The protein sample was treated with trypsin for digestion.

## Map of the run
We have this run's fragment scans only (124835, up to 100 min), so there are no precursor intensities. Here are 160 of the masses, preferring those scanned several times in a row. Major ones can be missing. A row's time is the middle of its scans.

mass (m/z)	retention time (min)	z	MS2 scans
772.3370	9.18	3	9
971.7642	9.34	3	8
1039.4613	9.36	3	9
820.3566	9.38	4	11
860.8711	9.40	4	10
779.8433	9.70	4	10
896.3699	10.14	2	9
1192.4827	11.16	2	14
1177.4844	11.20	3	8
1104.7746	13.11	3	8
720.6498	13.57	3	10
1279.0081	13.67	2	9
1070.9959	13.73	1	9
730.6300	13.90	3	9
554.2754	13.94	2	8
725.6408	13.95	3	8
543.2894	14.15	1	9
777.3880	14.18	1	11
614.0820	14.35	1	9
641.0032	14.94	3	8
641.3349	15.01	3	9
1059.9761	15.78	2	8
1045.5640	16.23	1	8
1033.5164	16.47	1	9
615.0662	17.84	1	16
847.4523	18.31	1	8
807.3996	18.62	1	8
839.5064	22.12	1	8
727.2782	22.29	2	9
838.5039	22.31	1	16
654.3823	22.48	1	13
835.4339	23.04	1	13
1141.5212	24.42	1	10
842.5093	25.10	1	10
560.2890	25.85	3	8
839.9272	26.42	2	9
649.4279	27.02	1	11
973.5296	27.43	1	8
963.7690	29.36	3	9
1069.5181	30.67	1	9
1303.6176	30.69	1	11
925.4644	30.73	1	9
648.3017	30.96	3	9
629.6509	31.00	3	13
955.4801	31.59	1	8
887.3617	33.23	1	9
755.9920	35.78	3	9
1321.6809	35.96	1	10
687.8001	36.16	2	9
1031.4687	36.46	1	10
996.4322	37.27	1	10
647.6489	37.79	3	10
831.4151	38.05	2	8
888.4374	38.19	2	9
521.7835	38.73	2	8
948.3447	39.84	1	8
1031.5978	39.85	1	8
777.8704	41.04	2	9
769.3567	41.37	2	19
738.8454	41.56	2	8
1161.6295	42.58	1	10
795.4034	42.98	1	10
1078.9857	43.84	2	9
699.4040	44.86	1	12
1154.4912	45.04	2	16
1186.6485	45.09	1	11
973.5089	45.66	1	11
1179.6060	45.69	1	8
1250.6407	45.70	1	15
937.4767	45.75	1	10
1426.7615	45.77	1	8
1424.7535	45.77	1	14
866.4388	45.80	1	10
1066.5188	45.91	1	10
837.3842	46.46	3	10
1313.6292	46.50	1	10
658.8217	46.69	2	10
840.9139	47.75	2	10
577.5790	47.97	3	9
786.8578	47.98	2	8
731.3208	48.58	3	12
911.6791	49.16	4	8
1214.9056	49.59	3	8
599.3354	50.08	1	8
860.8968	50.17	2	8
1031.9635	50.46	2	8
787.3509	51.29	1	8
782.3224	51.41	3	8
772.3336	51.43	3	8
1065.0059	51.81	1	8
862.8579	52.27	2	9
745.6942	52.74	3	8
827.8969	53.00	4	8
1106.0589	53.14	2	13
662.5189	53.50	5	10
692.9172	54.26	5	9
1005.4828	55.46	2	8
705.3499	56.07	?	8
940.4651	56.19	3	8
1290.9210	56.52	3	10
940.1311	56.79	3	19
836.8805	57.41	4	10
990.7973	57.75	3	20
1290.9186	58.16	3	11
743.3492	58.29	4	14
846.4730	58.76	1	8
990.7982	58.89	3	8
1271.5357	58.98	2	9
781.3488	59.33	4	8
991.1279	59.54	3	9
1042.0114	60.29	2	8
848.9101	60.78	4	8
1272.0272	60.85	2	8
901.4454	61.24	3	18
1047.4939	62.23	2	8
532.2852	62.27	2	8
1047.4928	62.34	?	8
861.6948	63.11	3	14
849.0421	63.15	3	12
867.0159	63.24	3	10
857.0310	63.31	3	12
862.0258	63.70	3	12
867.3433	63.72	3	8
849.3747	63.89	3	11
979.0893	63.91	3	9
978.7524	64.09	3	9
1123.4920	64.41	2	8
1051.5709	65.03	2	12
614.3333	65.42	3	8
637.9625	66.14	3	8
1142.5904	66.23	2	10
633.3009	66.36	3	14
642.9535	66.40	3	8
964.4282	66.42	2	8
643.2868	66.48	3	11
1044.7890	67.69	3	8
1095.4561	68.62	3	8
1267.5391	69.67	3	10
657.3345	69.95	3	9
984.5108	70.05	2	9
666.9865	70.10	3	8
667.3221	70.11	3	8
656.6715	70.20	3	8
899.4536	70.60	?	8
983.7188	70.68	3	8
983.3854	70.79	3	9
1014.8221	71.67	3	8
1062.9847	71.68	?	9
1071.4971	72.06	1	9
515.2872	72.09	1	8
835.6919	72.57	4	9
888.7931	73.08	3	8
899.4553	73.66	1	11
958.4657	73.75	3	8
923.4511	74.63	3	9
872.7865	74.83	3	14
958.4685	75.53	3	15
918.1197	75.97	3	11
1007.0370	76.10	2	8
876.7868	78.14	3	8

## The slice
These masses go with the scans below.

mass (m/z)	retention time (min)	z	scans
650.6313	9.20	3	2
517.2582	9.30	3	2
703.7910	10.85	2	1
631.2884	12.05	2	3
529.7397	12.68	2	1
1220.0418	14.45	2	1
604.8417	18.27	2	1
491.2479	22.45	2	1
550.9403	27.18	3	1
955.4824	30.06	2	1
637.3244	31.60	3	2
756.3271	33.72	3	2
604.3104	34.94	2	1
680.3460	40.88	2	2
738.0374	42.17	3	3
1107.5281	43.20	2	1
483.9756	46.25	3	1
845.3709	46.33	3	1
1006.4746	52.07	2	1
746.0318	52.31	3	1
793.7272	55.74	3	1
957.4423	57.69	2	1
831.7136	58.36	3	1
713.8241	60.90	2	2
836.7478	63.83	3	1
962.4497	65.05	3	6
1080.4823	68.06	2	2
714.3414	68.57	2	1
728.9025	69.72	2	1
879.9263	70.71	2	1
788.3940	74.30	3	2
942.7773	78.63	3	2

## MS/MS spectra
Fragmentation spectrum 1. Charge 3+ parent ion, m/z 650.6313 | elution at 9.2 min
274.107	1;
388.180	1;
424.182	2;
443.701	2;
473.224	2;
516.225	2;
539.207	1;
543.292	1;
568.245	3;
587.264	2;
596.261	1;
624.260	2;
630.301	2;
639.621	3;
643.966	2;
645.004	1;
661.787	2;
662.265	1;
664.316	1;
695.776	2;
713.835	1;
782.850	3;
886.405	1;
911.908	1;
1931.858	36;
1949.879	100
Labelled peaks: 1949.88 -> p | 782.85 -> y16++ | 695.78 -> b15-NH3++ | 443.70 -> b9-NH3++ | 587.26 -> b13-H2O++ | 543.29 -> y5 | 886.41 -> y9-NH3 | 596.26 -> b13++
Best match: QSLGHGQ(+0.98)HGSGSGQ(+0.98)SPSPSR (0.20); alternatively QSLGHGQ(+0.98)HGSGSGQSPSPSR at M+1 (0.15); alternatively Q(+0.98)SLGHGQ(+0.98)HGSGSGQSPSPSR (0.05); alternatively another sequence or form (0.60)

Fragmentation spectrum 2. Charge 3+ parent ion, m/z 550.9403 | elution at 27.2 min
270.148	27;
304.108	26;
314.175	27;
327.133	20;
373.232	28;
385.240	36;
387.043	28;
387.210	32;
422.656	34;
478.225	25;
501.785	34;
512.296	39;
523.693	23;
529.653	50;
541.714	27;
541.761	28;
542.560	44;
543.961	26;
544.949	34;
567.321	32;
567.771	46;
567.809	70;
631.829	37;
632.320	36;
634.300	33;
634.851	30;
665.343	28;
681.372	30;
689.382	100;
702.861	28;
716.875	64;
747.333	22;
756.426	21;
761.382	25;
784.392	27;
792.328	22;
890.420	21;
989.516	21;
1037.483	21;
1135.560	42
Labelled peaks: 716.88 -> y12++ | 567.77 -> y9++ | 631.83 -> y10++ | 544.95 -> p-H2O+++ | 1037.48 -> y8 | 890.42 -> y7 | 989.52 -> b9
Best match: SMGLKPFVEKDEDR (0.90)

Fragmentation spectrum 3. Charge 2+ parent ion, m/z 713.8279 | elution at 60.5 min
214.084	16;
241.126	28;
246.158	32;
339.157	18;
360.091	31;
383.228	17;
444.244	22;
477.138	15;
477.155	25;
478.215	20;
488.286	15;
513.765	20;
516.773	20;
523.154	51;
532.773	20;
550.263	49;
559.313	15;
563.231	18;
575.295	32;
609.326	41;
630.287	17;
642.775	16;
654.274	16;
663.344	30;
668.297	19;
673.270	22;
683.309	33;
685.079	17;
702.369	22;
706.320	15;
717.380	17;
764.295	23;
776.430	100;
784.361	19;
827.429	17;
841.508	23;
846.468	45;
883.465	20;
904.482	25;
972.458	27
Labelled peaks: 776.43 -> y6 | 523.15 -> b4 | 550.26 -> y4 | 360.09 -> b3 | 663.34 -> y5 | 904.48 -> y7 | 764.30 -> b6 | 444.24 -> y7-NH3++
Best match: C(+39.99)DTYQLIM(+15.99)EVR (0.40); alternatively another sequence or form (0.60)

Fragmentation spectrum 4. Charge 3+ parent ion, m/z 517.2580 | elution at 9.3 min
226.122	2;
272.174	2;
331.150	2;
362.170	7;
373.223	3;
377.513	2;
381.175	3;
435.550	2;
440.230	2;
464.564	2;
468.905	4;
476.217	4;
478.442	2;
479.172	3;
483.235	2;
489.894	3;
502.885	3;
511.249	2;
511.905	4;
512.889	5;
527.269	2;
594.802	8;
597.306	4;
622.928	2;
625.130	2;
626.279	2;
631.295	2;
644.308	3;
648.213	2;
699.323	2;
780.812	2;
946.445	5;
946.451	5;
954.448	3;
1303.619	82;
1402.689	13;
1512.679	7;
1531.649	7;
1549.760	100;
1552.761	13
Labelled peaks: 1549.76 -> p | 1303.62 -> y11 | 1402.69 -> y12 | 594.80 -> y10++ | 362.17 -> b3 | 946.45 -> y8 | 476.22 -> b4 | 597.31 -> y5 | 373.22 -> y3 | 511.25 -> p-H2O+++
Best match: FVN(+0.98)NKPHDSHPTR (0.98)

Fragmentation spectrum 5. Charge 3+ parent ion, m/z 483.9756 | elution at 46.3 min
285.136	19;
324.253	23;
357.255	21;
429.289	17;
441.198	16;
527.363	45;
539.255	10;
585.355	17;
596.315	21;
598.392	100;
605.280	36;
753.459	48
Labelled peaks: 598.39 -> y6 | 753.46 -> b7 | 527.36 -> b5 | 357.26 -> y3
Best match: KVLVSPEVAAVPLK (0.90)

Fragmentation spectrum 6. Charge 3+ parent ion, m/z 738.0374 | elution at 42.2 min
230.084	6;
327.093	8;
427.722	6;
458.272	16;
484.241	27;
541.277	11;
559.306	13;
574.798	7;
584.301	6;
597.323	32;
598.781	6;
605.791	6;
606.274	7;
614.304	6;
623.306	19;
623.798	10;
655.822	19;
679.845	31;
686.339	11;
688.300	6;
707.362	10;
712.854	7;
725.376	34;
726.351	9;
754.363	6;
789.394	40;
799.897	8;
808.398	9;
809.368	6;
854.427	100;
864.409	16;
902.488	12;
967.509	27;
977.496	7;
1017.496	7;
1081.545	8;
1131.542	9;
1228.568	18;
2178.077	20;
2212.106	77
Labelled peaks: 854.43 -> y7 | 2212.11 -> p | 789.39 -> b7 | 725.38 -> y6 | 597.32 -> y5 | 679.85 -> b12++ | 967.51 -> y8 | 484.24 -> y4 | 655.82 -> y11++ | 623.31 -> b11++ | 1228.57 -> b11-NH3 | 559.31 -> b5 | 902.49 -> b8 | 541.28 -> y9++ | 707.36 -> y6-H2O | 808.40 -> b14++ | 1131.54 -> b10 | 1081.55 -> y9 | 1017.50 -> b9 | 427.72 -> y7++ | 614.30 -> b11-H2O++
Best match: SKELTTEIDNNIEQISSYK (0.99)

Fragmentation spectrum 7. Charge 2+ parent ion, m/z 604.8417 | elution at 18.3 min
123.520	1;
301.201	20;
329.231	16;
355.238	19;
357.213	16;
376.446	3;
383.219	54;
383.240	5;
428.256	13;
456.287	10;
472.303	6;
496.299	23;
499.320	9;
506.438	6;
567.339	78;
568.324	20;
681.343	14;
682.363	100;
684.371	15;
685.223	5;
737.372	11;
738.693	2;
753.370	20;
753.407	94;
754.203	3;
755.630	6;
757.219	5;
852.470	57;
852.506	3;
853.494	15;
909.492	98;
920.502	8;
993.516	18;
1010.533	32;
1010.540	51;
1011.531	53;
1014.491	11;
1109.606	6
Labelled peaks: 682.36 -> y6 | 909.49 -> y9 | 753.41 -> y7 | 567.34 -> y5 | 852.47 -> y8 | 383.22 -> y3 | 1010.54 -> y10 | 496.30 -> y4 | 993.52 -> y10-NH3 | 357.21 -> b4 | 456.29 -> b5 | 1109.61 -> y11
Best match: VVTGVAN(+0.98)ALAHR (0.98)

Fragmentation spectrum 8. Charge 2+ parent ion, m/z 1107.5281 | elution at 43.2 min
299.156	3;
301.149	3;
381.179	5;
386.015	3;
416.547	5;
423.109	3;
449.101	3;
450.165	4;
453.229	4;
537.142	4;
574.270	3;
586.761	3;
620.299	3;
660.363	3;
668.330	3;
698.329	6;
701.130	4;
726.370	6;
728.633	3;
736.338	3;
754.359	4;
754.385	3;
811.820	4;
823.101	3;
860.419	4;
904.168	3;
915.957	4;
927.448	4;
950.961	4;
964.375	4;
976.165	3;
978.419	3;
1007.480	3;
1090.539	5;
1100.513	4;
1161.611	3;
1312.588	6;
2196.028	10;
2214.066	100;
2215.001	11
Labelled peaks: none
Best match: unassigned

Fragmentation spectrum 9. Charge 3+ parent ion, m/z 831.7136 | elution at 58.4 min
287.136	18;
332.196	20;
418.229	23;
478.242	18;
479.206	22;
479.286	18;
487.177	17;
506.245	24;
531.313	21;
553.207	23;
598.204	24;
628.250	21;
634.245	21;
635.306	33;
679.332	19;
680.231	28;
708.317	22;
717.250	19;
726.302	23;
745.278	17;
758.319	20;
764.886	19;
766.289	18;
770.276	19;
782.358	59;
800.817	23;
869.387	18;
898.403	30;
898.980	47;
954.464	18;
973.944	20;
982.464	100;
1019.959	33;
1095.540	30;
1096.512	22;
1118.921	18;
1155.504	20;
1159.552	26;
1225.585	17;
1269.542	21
Labelled peaks: none
Best match: no peptide assigned

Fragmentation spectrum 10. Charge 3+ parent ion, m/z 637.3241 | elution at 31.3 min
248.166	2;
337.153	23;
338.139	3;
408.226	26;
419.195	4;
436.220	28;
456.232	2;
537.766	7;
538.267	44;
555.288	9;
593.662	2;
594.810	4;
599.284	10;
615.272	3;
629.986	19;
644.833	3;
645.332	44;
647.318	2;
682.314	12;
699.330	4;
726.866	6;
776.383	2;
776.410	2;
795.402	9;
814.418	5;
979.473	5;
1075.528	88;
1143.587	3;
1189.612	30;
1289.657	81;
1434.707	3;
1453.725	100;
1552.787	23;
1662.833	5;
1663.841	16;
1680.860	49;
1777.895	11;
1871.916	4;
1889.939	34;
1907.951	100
Labelled peaks: none
Best match: not identified

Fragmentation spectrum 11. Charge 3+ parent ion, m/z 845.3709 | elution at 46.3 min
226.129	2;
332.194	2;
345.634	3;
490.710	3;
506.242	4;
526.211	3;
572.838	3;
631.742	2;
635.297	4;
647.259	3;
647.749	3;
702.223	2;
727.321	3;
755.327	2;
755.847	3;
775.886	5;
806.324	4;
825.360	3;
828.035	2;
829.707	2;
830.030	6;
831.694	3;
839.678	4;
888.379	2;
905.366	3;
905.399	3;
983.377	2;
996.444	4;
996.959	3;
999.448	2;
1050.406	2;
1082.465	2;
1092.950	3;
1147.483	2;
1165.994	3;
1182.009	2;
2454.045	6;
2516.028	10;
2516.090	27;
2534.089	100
Labelled peaks: 2534.09 -> p | 635.30 -> y7 | 839.68 -> p-NH3+++ | 1165.99 -> b21++ | 1092.95 -> b19-H2O++ | 1050.41 -> y10 | 755.33 -> b6-H2O | 332.19 -> y4
Best match: EIETYHNLLEGGQEDFESSGAGK with an aluminium ion in place of three protons (+23.958 Da); the site is not settled (0.40); alternatively another sequence or form (0.60)

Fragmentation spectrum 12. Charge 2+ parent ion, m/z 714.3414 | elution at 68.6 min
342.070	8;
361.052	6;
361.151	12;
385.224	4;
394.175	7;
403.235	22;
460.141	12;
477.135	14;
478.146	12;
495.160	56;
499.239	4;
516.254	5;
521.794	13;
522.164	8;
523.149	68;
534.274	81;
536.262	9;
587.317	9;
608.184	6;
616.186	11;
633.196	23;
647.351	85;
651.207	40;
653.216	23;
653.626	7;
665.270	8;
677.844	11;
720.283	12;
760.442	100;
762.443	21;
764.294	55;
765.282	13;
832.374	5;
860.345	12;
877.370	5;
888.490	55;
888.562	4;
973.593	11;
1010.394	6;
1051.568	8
Labelled peaks: 760.44 -> y6 | 647.35 -> y5 | 534.27 -> y4 | 888.49 -> y7 | 764.29 -> b6-NH3 | 651.21 -> b5-NH3 | 403.24 -> y3 | 522.16 -> b4-H2O | 1051.57 -> y8 | 877.37 -> b7-NH3 | 516.25 -> y4-H2O | 385.22 -> y3-H2O
Best match: C(+57.02)DTYQLIMEVR (0.99)

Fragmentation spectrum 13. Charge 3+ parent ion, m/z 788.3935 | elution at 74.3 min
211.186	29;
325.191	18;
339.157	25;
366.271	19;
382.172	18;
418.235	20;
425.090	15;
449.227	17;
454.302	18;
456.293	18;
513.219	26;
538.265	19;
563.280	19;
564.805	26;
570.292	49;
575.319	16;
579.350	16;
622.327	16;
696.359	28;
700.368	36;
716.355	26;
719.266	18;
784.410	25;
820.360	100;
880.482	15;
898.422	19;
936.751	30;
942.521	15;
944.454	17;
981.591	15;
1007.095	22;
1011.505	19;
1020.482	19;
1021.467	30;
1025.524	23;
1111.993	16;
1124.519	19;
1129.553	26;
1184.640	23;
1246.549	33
Labelled peaks: 820.36 -> y7 | 1129.55 -> b11 | 1020.48 -> y9 | 382.17 -> y6++ | 579.35 -> b6-H2O
Best match: EGLALIN(+0.98)GTQMITSLGC(+57.02)EAVER (0.50); alternatively another sequence or form (0.50)

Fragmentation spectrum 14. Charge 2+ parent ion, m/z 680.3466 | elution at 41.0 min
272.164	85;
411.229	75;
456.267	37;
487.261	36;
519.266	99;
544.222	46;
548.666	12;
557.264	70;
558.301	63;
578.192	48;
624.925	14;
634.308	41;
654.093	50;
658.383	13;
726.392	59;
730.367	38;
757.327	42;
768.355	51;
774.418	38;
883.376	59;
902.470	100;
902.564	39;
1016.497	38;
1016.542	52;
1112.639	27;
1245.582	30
Labelled peaks: none
Best match: no peptide assigned

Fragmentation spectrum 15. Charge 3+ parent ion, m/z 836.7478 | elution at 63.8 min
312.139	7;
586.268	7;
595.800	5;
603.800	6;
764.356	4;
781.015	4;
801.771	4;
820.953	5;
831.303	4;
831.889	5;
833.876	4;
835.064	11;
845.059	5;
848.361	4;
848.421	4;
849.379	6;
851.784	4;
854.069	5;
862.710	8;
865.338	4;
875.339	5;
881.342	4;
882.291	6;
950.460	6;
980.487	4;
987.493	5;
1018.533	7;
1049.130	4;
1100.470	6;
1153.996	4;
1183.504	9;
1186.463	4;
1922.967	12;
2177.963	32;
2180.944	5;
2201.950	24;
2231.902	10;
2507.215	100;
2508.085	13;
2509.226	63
Labelled peaks: none
Best match: unassigned

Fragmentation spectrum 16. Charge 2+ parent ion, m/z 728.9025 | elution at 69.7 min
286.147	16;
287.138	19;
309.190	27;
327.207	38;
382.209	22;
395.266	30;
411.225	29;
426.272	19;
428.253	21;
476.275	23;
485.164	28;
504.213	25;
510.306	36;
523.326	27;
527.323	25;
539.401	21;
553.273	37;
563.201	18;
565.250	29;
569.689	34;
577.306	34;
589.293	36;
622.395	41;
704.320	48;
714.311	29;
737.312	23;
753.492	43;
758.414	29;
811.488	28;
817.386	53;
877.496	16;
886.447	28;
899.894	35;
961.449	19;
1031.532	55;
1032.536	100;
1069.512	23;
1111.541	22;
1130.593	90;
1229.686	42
Labelled peaks: 1130.59 -> y10 | 1031.53 -> y9 | 704.32 -> y6 | 753.49 -> b7 | 1229.69 -> y11 | 622.40 -> b6-H2O | 327.21 -> b3 | 589.29 -> y5 | 309.19 -> b3-H2O | 527.32 -> b5 | 287.14 -> y2-NH3 | 426.27 -> b4 | 286.15 -> y2-H2O
Best match: NIVVTILDDGIER (0.99)

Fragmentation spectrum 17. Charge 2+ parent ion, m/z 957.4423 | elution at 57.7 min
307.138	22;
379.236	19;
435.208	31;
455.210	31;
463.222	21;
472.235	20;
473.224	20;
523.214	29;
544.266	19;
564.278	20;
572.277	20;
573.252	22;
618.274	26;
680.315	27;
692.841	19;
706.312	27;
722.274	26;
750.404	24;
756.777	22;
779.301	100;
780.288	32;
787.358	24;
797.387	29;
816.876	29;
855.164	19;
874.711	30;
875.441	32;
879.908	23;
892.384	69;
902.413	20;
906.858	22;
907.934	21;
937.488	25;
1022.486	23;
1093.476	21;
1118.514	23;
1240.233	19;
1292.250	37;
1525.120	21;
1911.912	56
Labelled peaks: 779.30 -> y8 | 892.38 -> y9 | 455.21 -> b4-H2O | 435.21 -> y4 | 618.27 -> b5-H2O | 722.27 -> y7 | 1022.49 -> b8 | 307.14 -> y2 | 473.22 -> b4
Best match: EIETYC(+57.02)LLIGGDDGAC(+57.02)K (0.90)

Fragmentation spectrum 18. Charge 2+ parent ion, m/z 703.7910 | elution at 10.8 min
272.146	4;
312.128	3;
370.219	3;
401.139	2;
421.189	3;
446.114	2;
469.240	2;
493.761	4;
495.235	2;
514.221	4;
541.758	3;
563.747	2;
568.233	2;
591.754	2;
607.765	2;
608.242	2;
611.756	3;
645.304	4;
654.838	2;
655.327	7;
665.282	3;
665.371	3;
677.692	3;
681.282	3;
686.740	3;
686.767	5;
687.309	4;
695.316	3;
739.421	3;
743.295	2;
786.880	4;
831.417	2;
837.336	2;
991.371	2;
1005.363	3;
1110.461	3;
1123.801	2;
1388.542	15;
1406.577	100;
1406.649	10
Labelled peaks: 1406.58 -> p | 1110.46 -> y9 | 421.19 -> y3 | 608.24 -> b6
Best match: (-17.03)-QGQSSHYSQMDR (0.90)

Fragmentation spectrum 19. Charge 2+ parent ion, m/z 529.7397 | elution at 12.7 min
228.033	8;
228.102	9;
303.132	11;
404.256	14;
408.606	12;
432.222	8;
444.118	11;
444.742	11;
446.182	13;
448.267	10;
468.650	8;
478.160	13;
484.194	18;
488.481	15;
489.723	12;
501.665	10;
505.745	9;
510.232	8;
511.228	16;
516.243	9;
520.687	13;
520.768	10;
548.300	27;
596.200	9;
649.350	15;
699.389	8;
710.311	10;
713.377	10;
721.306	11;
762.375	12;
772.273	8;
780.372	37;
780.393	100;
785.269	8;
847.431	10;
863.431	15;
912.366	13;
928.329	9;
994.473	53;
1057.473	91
Labelled peaks: 780.39 -> y8 | 548.30 -> y6 | 649.35 -> y7 | 404.26 -> y4 | 912.37 -> b9 | 762.38 -> y8-H2O | 303.13 -> int. SGSA
Best match: M(+15.99)MMTSGSAVK (0.50); alternatively MM(+15.99)MTSGSAVK (0.50)

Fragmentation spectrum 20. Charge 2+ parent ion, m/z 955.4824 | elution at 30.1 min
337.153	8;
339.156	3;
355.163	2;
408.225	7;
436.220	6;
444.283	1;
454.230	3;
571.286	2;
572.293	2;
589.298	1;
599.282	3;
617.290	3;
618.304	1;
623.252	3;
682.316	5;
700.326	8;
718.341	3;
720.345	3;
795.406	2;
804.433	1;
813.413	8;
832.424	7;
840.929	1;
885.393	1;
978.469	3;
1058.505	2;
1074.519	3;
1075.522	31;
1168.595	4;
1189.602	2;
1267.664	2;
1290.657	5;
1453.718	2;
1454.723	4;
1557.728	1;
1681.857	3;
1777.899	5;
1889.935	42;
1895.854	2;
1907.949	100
Labelled peaks: 1075.52 -> b9 | 1777.90 -> y16 | 1058.51 -> b9-NH3
Best match: MEDC(+57.02)KAKVLLTASGVMR at M+1 (0.40); alternatively AGVEDVRRHLEDAATNR at M+1 (0.15); alternatively another sequence or form (0.45)

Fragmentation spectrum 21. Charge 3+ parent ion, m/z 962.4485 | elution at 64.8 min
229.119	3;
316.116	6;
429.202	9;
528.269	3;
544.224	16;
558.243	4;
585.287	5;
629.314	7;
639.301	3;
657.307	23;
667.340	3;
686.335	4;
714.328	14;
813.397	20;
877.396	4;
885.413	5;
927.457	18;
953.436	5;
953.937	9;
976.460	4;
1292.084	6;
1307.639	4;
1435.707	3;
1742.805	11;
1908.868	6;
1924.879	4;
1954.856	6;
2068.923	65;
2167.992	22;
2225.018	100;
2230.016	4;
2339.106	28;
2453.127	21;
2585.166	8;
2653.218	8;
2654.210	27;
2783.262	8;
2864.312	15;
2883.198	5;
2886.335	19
Labelled peaks: none
Best match: no confident match

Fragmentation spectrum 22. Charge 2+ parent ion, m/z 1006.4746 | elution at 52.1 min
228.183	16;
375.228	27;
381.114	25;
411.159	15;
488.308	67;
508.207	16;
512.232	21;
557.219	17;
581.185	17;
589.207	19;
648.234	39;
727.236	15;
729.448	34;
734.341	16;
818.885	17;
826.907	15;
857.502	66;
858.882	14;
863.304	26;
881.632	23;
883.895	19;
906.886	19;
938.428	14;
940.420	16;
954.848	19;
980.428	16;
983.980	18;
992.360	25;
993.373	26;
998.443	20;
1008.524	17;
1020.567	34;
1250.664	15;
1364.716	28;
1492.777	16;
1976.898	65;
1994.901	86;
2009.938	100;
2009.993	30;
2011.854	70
Labelled peaks: 488.31 -> y4 | 857.50 -> y7 | 648.23 -> b5 | 729.45 -> y6 | 1020.57 -> y8 | 1364.72 -> y11 | 375.23 -> y3 | 863.30 -> b7 | 992.36 -> b8 | 508.21 -> int. NTEY | 1492.78 -> y12 | 826.91 -> y13++ | 1250.66 -> y10
Best match: ETEC(+57.02)QNTEYQQLLDIK (0.99)

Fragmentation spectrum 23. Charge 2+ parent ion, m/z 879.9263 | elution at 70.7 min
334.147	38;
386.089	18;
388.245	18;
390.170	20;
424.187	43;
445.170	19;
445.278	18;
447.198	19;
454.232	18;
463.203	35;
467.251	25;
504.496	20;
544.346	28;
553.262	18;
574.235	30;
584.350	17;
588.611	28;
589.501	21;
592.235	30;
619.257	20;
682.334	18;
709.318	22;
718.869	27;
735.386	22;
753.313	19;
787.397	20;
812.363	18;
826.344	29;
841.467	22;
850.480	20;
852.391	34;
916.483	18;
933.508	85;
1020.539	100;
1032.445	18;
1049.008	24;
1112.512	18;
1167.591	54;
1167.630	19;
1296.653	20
Labelled peaks: 1020.54 -> y9 | 933.51 -> y8 | 424.19 -> int. FEF | 463.20 -> b3 | 592.24 -> b4 | 574.24 -> b4-H2O | 826.34 -> b6 | 544.35 -> y5 | 467.25 -> y8++ | 1296.65 -> y11 | 390.17 -> int. PYE | 916.48 -> y8-NH3 | 445.28 -> y4
Best match: EWFEFSPYEVGLQK (0.90)

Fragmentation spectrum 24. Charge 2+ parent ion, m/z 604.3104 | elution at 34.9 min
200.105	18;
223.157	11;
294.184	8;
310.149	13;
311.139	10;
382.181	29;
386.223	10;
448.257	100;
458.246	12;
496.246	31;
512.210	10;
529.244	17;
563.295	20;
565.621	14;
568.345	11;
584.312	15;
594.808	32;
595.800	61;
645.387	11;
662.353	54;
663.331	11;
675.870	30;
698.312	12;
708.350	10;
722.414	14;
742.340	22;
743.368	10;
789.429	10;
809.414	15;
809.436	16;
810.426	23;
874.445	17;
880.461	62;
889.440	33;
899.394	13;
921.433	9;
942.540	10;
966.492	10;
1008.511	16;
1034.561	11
Labelled peaks: 448.26 -> y4 | 880.46 -> y8 | 595.80 -> p-NH3++ | 662.35 -> y6 | 496.25 -> y9-NH3++ | 742.34 -> b7-H2O | 200.11 -> b2 | 529.24 -> b5-NH3 | 1008.51 -> y9 | 809.41 -> y7 | 310.15 -> b3-H2O | 311.14 -> b3-NH3 | 294.18 -> y2
Best match: QAQAFVDPGFK (0.99)

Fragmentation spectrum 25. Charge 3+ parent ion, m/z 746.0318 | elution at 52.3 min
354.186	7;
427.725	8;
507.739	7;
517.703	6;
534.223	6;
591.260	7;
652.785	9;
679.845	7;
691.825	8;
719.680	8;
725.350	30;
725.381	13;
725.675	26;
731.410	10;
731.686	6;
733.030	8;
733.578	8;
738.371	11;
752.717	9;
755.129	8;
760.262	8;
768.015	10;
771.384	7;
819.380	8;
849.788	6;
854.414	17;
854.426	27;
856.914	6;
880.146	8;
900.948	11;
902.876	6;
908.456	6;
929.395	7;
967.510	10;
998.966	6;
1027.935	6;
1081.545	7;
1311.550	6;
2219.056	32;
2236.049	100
Labelled peaks: 2236.05 -> p | 854.43 -> y7 | 725.38 -> y6 | 967.51 -> y8 | 691.83 -> b12++ | 771.38 -> b7-H2O | 1081.55 -> y9 | 354.19 -> y6-H2O++
Best match: SKELTTEIDNNIEQISSYK, carrying an aluminium ion in place of three protons (+23.958 Da) at an undetermined site (0.40); alternatively another sequence or form (0.60)

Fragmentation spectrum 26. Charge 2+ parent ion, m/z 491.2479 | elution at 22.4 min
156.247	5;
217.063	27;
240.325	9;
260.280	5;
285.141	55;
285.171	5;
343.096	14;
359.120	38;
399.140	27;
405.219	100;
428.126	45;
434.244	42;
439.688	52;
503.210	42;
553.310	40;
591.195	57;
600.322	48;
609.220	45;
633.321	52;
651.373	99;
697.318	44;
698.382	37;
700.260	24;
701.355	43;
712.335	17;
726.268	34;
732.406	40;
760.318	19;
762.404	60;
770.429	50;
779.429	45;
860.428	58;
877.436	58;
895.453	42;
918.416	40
Labelled peaks: 651.37 -> y5 | 762.40 -> y6-NH3 | 877.44 -> y7-NH3 | 591.20 -> b5-H2O | 609.22 -> b5 | 779.43 -> y6 | 359.12 -> int. DQD
Best match: SDQDYILK (0.75); alternatively another sequence or form (0.25)

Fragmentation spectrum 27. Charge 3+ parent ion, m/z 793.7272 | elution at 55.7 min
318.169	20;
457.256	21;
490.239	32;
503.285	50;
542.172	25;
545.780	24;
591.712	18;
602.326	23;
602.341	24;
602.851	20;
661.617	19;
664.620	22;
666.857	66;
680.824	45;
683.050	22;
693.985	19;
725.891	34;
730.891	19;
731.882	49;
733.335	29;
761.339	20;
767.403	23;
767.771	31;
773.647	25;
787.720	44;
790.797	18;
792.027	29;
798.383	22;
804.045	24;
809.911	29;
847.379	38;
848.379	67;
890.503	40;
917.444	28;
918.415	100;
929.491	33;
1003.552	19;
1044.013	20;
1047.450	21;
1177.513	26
Labelled peaks: 918.42 -> y8 | 666.86 -> b12++ | 503.29 -> y4 | 680.82 -> y12++ | 787.72 -> p-H2O+++ | 890.50 -> b8 | 847.38 -> y7 | 733.34 -> y6 | 602.34 -> b11++ | 1047.45 -> y9
Best match: LASYLDKVQ(+0.98)ALEEANN(+0.98)DLENK (0.45); alternatively LASYLDKVQALEEANN(+0.98)DLENK at M+1 (0.30); alternatively LASYLDKVQ(+0.98)ALEEANNDLEN(+0.98)K (0.10); alternatively another sequence or form (0.15)

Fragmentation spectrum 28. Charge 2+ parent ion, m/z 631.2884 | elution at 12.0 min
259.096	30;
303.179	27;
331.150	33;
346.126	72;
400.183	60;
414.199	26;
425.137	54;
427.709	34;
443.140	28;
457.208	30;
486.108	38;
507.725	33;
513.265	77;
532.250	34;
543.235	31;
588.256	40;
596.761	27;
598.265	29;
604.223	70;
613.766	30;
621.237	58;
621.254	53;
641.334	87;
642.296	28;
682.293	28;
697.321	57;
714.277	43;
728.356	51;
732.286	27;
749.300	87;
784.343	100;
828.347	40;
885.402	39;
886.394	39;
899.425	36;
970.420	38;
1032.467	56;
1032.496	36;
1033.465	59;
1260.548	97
Labelled peaks: 749.30 -> y7 | 641.33 -> b6 | 513.27 -> b5 | 346.13 -> y3-NH3 | 604.22 -> y6-NH3 | 400.18 -> b4 | 621.25 -> y6 | 728.36 -> b7 | 899.43 -> b9 | 259.10 -> y2-NH3 | 732.29 -> y7-NH3 | 414.20 -> int. DNAL
Best match: VDNALQSGNSQE (0.85); alternatively another sequence or form (0.15)

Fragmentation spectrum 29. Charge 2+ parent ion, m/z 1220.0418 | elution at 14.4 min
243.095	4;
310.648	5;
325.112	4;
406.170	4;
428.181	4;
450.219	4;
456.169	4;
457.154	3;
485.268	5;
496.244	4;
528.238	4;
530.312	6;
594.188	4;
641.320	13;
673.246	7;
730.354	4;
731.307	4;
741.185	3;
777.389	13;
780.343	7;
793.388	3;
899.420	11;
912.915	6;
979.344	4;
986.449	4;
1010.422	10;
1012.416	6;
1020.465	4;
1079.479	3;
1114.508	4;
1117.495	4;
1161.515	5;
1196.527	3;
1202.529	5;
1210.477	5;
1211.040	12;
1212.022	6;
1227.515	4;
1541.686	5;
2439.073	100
Labelled peaks: 2439.07 -> p | 641.32 -> b6 | 1211.04 -> p-H2O++ | 899.42 -> b9 | 1010.42 -> y9 | 780.34 -> y7 | 1161.52 -> y22-H2O++ | 496.24 -> b5-NH3 | 1020.47 -> y19++ | 986.45 -> b10 | 450.22 -> y4 | 1114.51 -> b11 | 1196.53 -> y11
Best match: VDNALQSGNSQESVTEQDSKDST (0.90)

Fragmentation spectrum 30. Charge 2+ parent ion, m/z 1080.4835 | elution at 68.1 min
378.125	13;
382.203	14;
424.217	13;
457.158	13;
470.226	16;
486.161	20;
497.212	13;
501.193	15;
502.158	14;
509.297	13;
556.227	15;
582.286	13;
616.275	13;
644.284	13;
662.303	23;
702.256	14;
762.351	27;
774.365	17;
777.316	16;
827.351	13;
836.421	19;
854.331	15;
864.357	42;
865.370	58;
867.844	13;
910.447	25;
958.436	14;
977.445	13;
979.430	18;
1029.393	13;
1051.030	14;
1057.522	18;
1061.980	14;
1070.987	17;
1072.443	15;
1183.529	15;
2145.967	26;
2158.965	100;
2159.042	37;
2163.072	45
Labelled peaks: 864.36 -> y8 | 662.30 -> y6 | 777.32 -> y7 | 1183.53 -> b10 | 644.28 -> y6-H2O | 977.45 -> y9
Best match: GYFN(+0.98)EELSEILSDPSDDTK (0.50); alternatively another sequence or form (0.50)

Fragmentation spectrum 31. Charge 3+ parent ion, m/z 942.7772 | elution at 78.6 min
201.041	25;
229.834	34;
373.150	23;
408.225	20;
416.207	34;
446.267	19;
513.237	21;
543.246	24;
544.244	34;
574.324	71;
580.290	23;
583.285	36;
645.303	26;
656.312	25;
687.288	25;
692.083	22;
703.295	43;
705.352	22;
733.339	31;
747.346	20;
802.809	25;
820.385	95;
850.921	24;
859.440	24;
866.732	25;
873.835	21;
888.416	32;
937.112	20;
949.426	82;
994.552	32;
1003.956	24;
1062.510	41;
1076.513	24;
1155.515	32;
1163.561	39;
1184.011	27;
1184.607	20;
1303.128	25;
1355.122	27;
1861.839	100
Labelled peaks: 820.39 -> y8 | 949.43 -> y9 | 574.32 -> y6 | 1062.51 -> y10 | 1163.56 -> y11 | 544.24 -> b4 | 1155.52 -> b10-H2O | 866.73 -> y23+++ | 705.35 -> y7 | 937.11 -> p-NH3+++ | 446.27 -> y4
Best match: IDWETTNALEDFDITLEDMGAEVAK (0.90)

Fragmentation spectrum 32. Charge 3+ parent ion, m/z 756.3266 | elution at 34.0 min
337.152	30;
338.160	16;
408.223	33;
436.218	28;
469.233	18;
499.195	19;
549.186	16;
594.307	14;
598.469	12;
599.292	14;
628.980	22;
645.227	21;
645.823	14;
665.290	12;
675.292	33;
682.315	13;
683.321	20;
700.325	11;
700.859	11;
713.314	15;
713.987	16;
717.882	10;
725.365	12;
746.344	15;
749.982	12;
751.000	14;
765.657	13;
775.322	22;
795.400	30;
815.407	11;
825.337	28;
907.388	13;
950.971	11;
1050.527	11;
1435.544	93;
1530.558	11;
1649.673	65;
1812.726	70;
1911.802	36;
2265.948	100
Labelled peaks: none
Best match: no confident match

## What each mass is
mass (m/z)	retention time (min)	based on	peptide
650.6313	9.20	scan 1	QSLGHGQ(+0.98)HGSGSGQ(+0.98)SPSPSR (only a guess)
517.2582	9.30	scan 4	FVN(+0.98)NKPHDSHPTR
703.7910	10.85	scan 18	(-17.03)-QGQSSHYSQMDR
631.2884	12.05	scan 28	VDNALQSGNSQE
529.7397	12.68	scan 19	M(+15.99)MMTSGSAVK (site uncertain)
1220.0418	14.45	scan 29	VDNALQSGNSQESVTEQDSKDST
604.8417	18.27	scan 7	VVTGVAN(+0.98)ALAHR
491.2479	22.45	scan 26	SDQDYILK (uncertain)
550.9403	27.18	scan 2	SMGLKPFVEKDEDR
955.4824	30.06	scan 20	MEDC(+57.02)KAKVLLTASGVMR at M+1 (only a guess)
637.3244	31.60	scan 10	no label
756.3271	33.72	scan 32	no label
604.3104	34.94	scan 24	QAQAFVDPGFK
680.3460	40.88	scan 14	no label
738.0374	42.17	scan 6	SKELTTEIDNNIEQISSYK
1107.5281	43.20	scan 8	no label
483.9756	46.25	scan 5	KVLVSPEVAAVPLK
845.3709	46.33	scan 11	EIETYHNLLEGGQEDFESSGAGK with an aluminium ion in place of three protons (+23.958 Da) (unlocalised) (only a guess)
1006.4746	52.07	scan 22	ETEC(+57.02)QNTEYQQLLDIK
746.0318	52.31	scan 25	SKELTTEIDNNIEQISSYK with an aluminium ion in place of three protons (+23.958 Da); the site is not settled (only a guess)
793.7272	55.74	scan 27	LASYLDKVQ(+0.98)ALEEANN(+0.98)DLENK (modification uncertain)
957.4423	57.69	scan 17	EIETYC(+57.02)LLIGGDDGAC(+57.02)K
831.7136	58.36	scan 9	no label
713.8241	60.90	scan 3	C(+39.99)DTYQLIM(+15.99)EVR (only a guess)
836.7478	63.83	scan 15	no label
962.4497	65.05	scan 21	no label
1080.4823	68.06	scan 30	GYFN(+0.98)EELSEILSDPSDDTK (only a guess)
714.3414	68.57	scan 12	C(+57.02)DTYQLIMEVR
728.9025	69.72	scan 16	NIVVTILDDGIER
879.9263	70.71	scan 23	EWFEFSPYEVGLQK
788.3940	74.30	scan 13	EGLALIN(+0.98)GTQMITSLGC(+57.02)EAVER (only a guess)
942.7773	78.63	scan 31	IDWETTNALEDFDITLEDMGAEVAK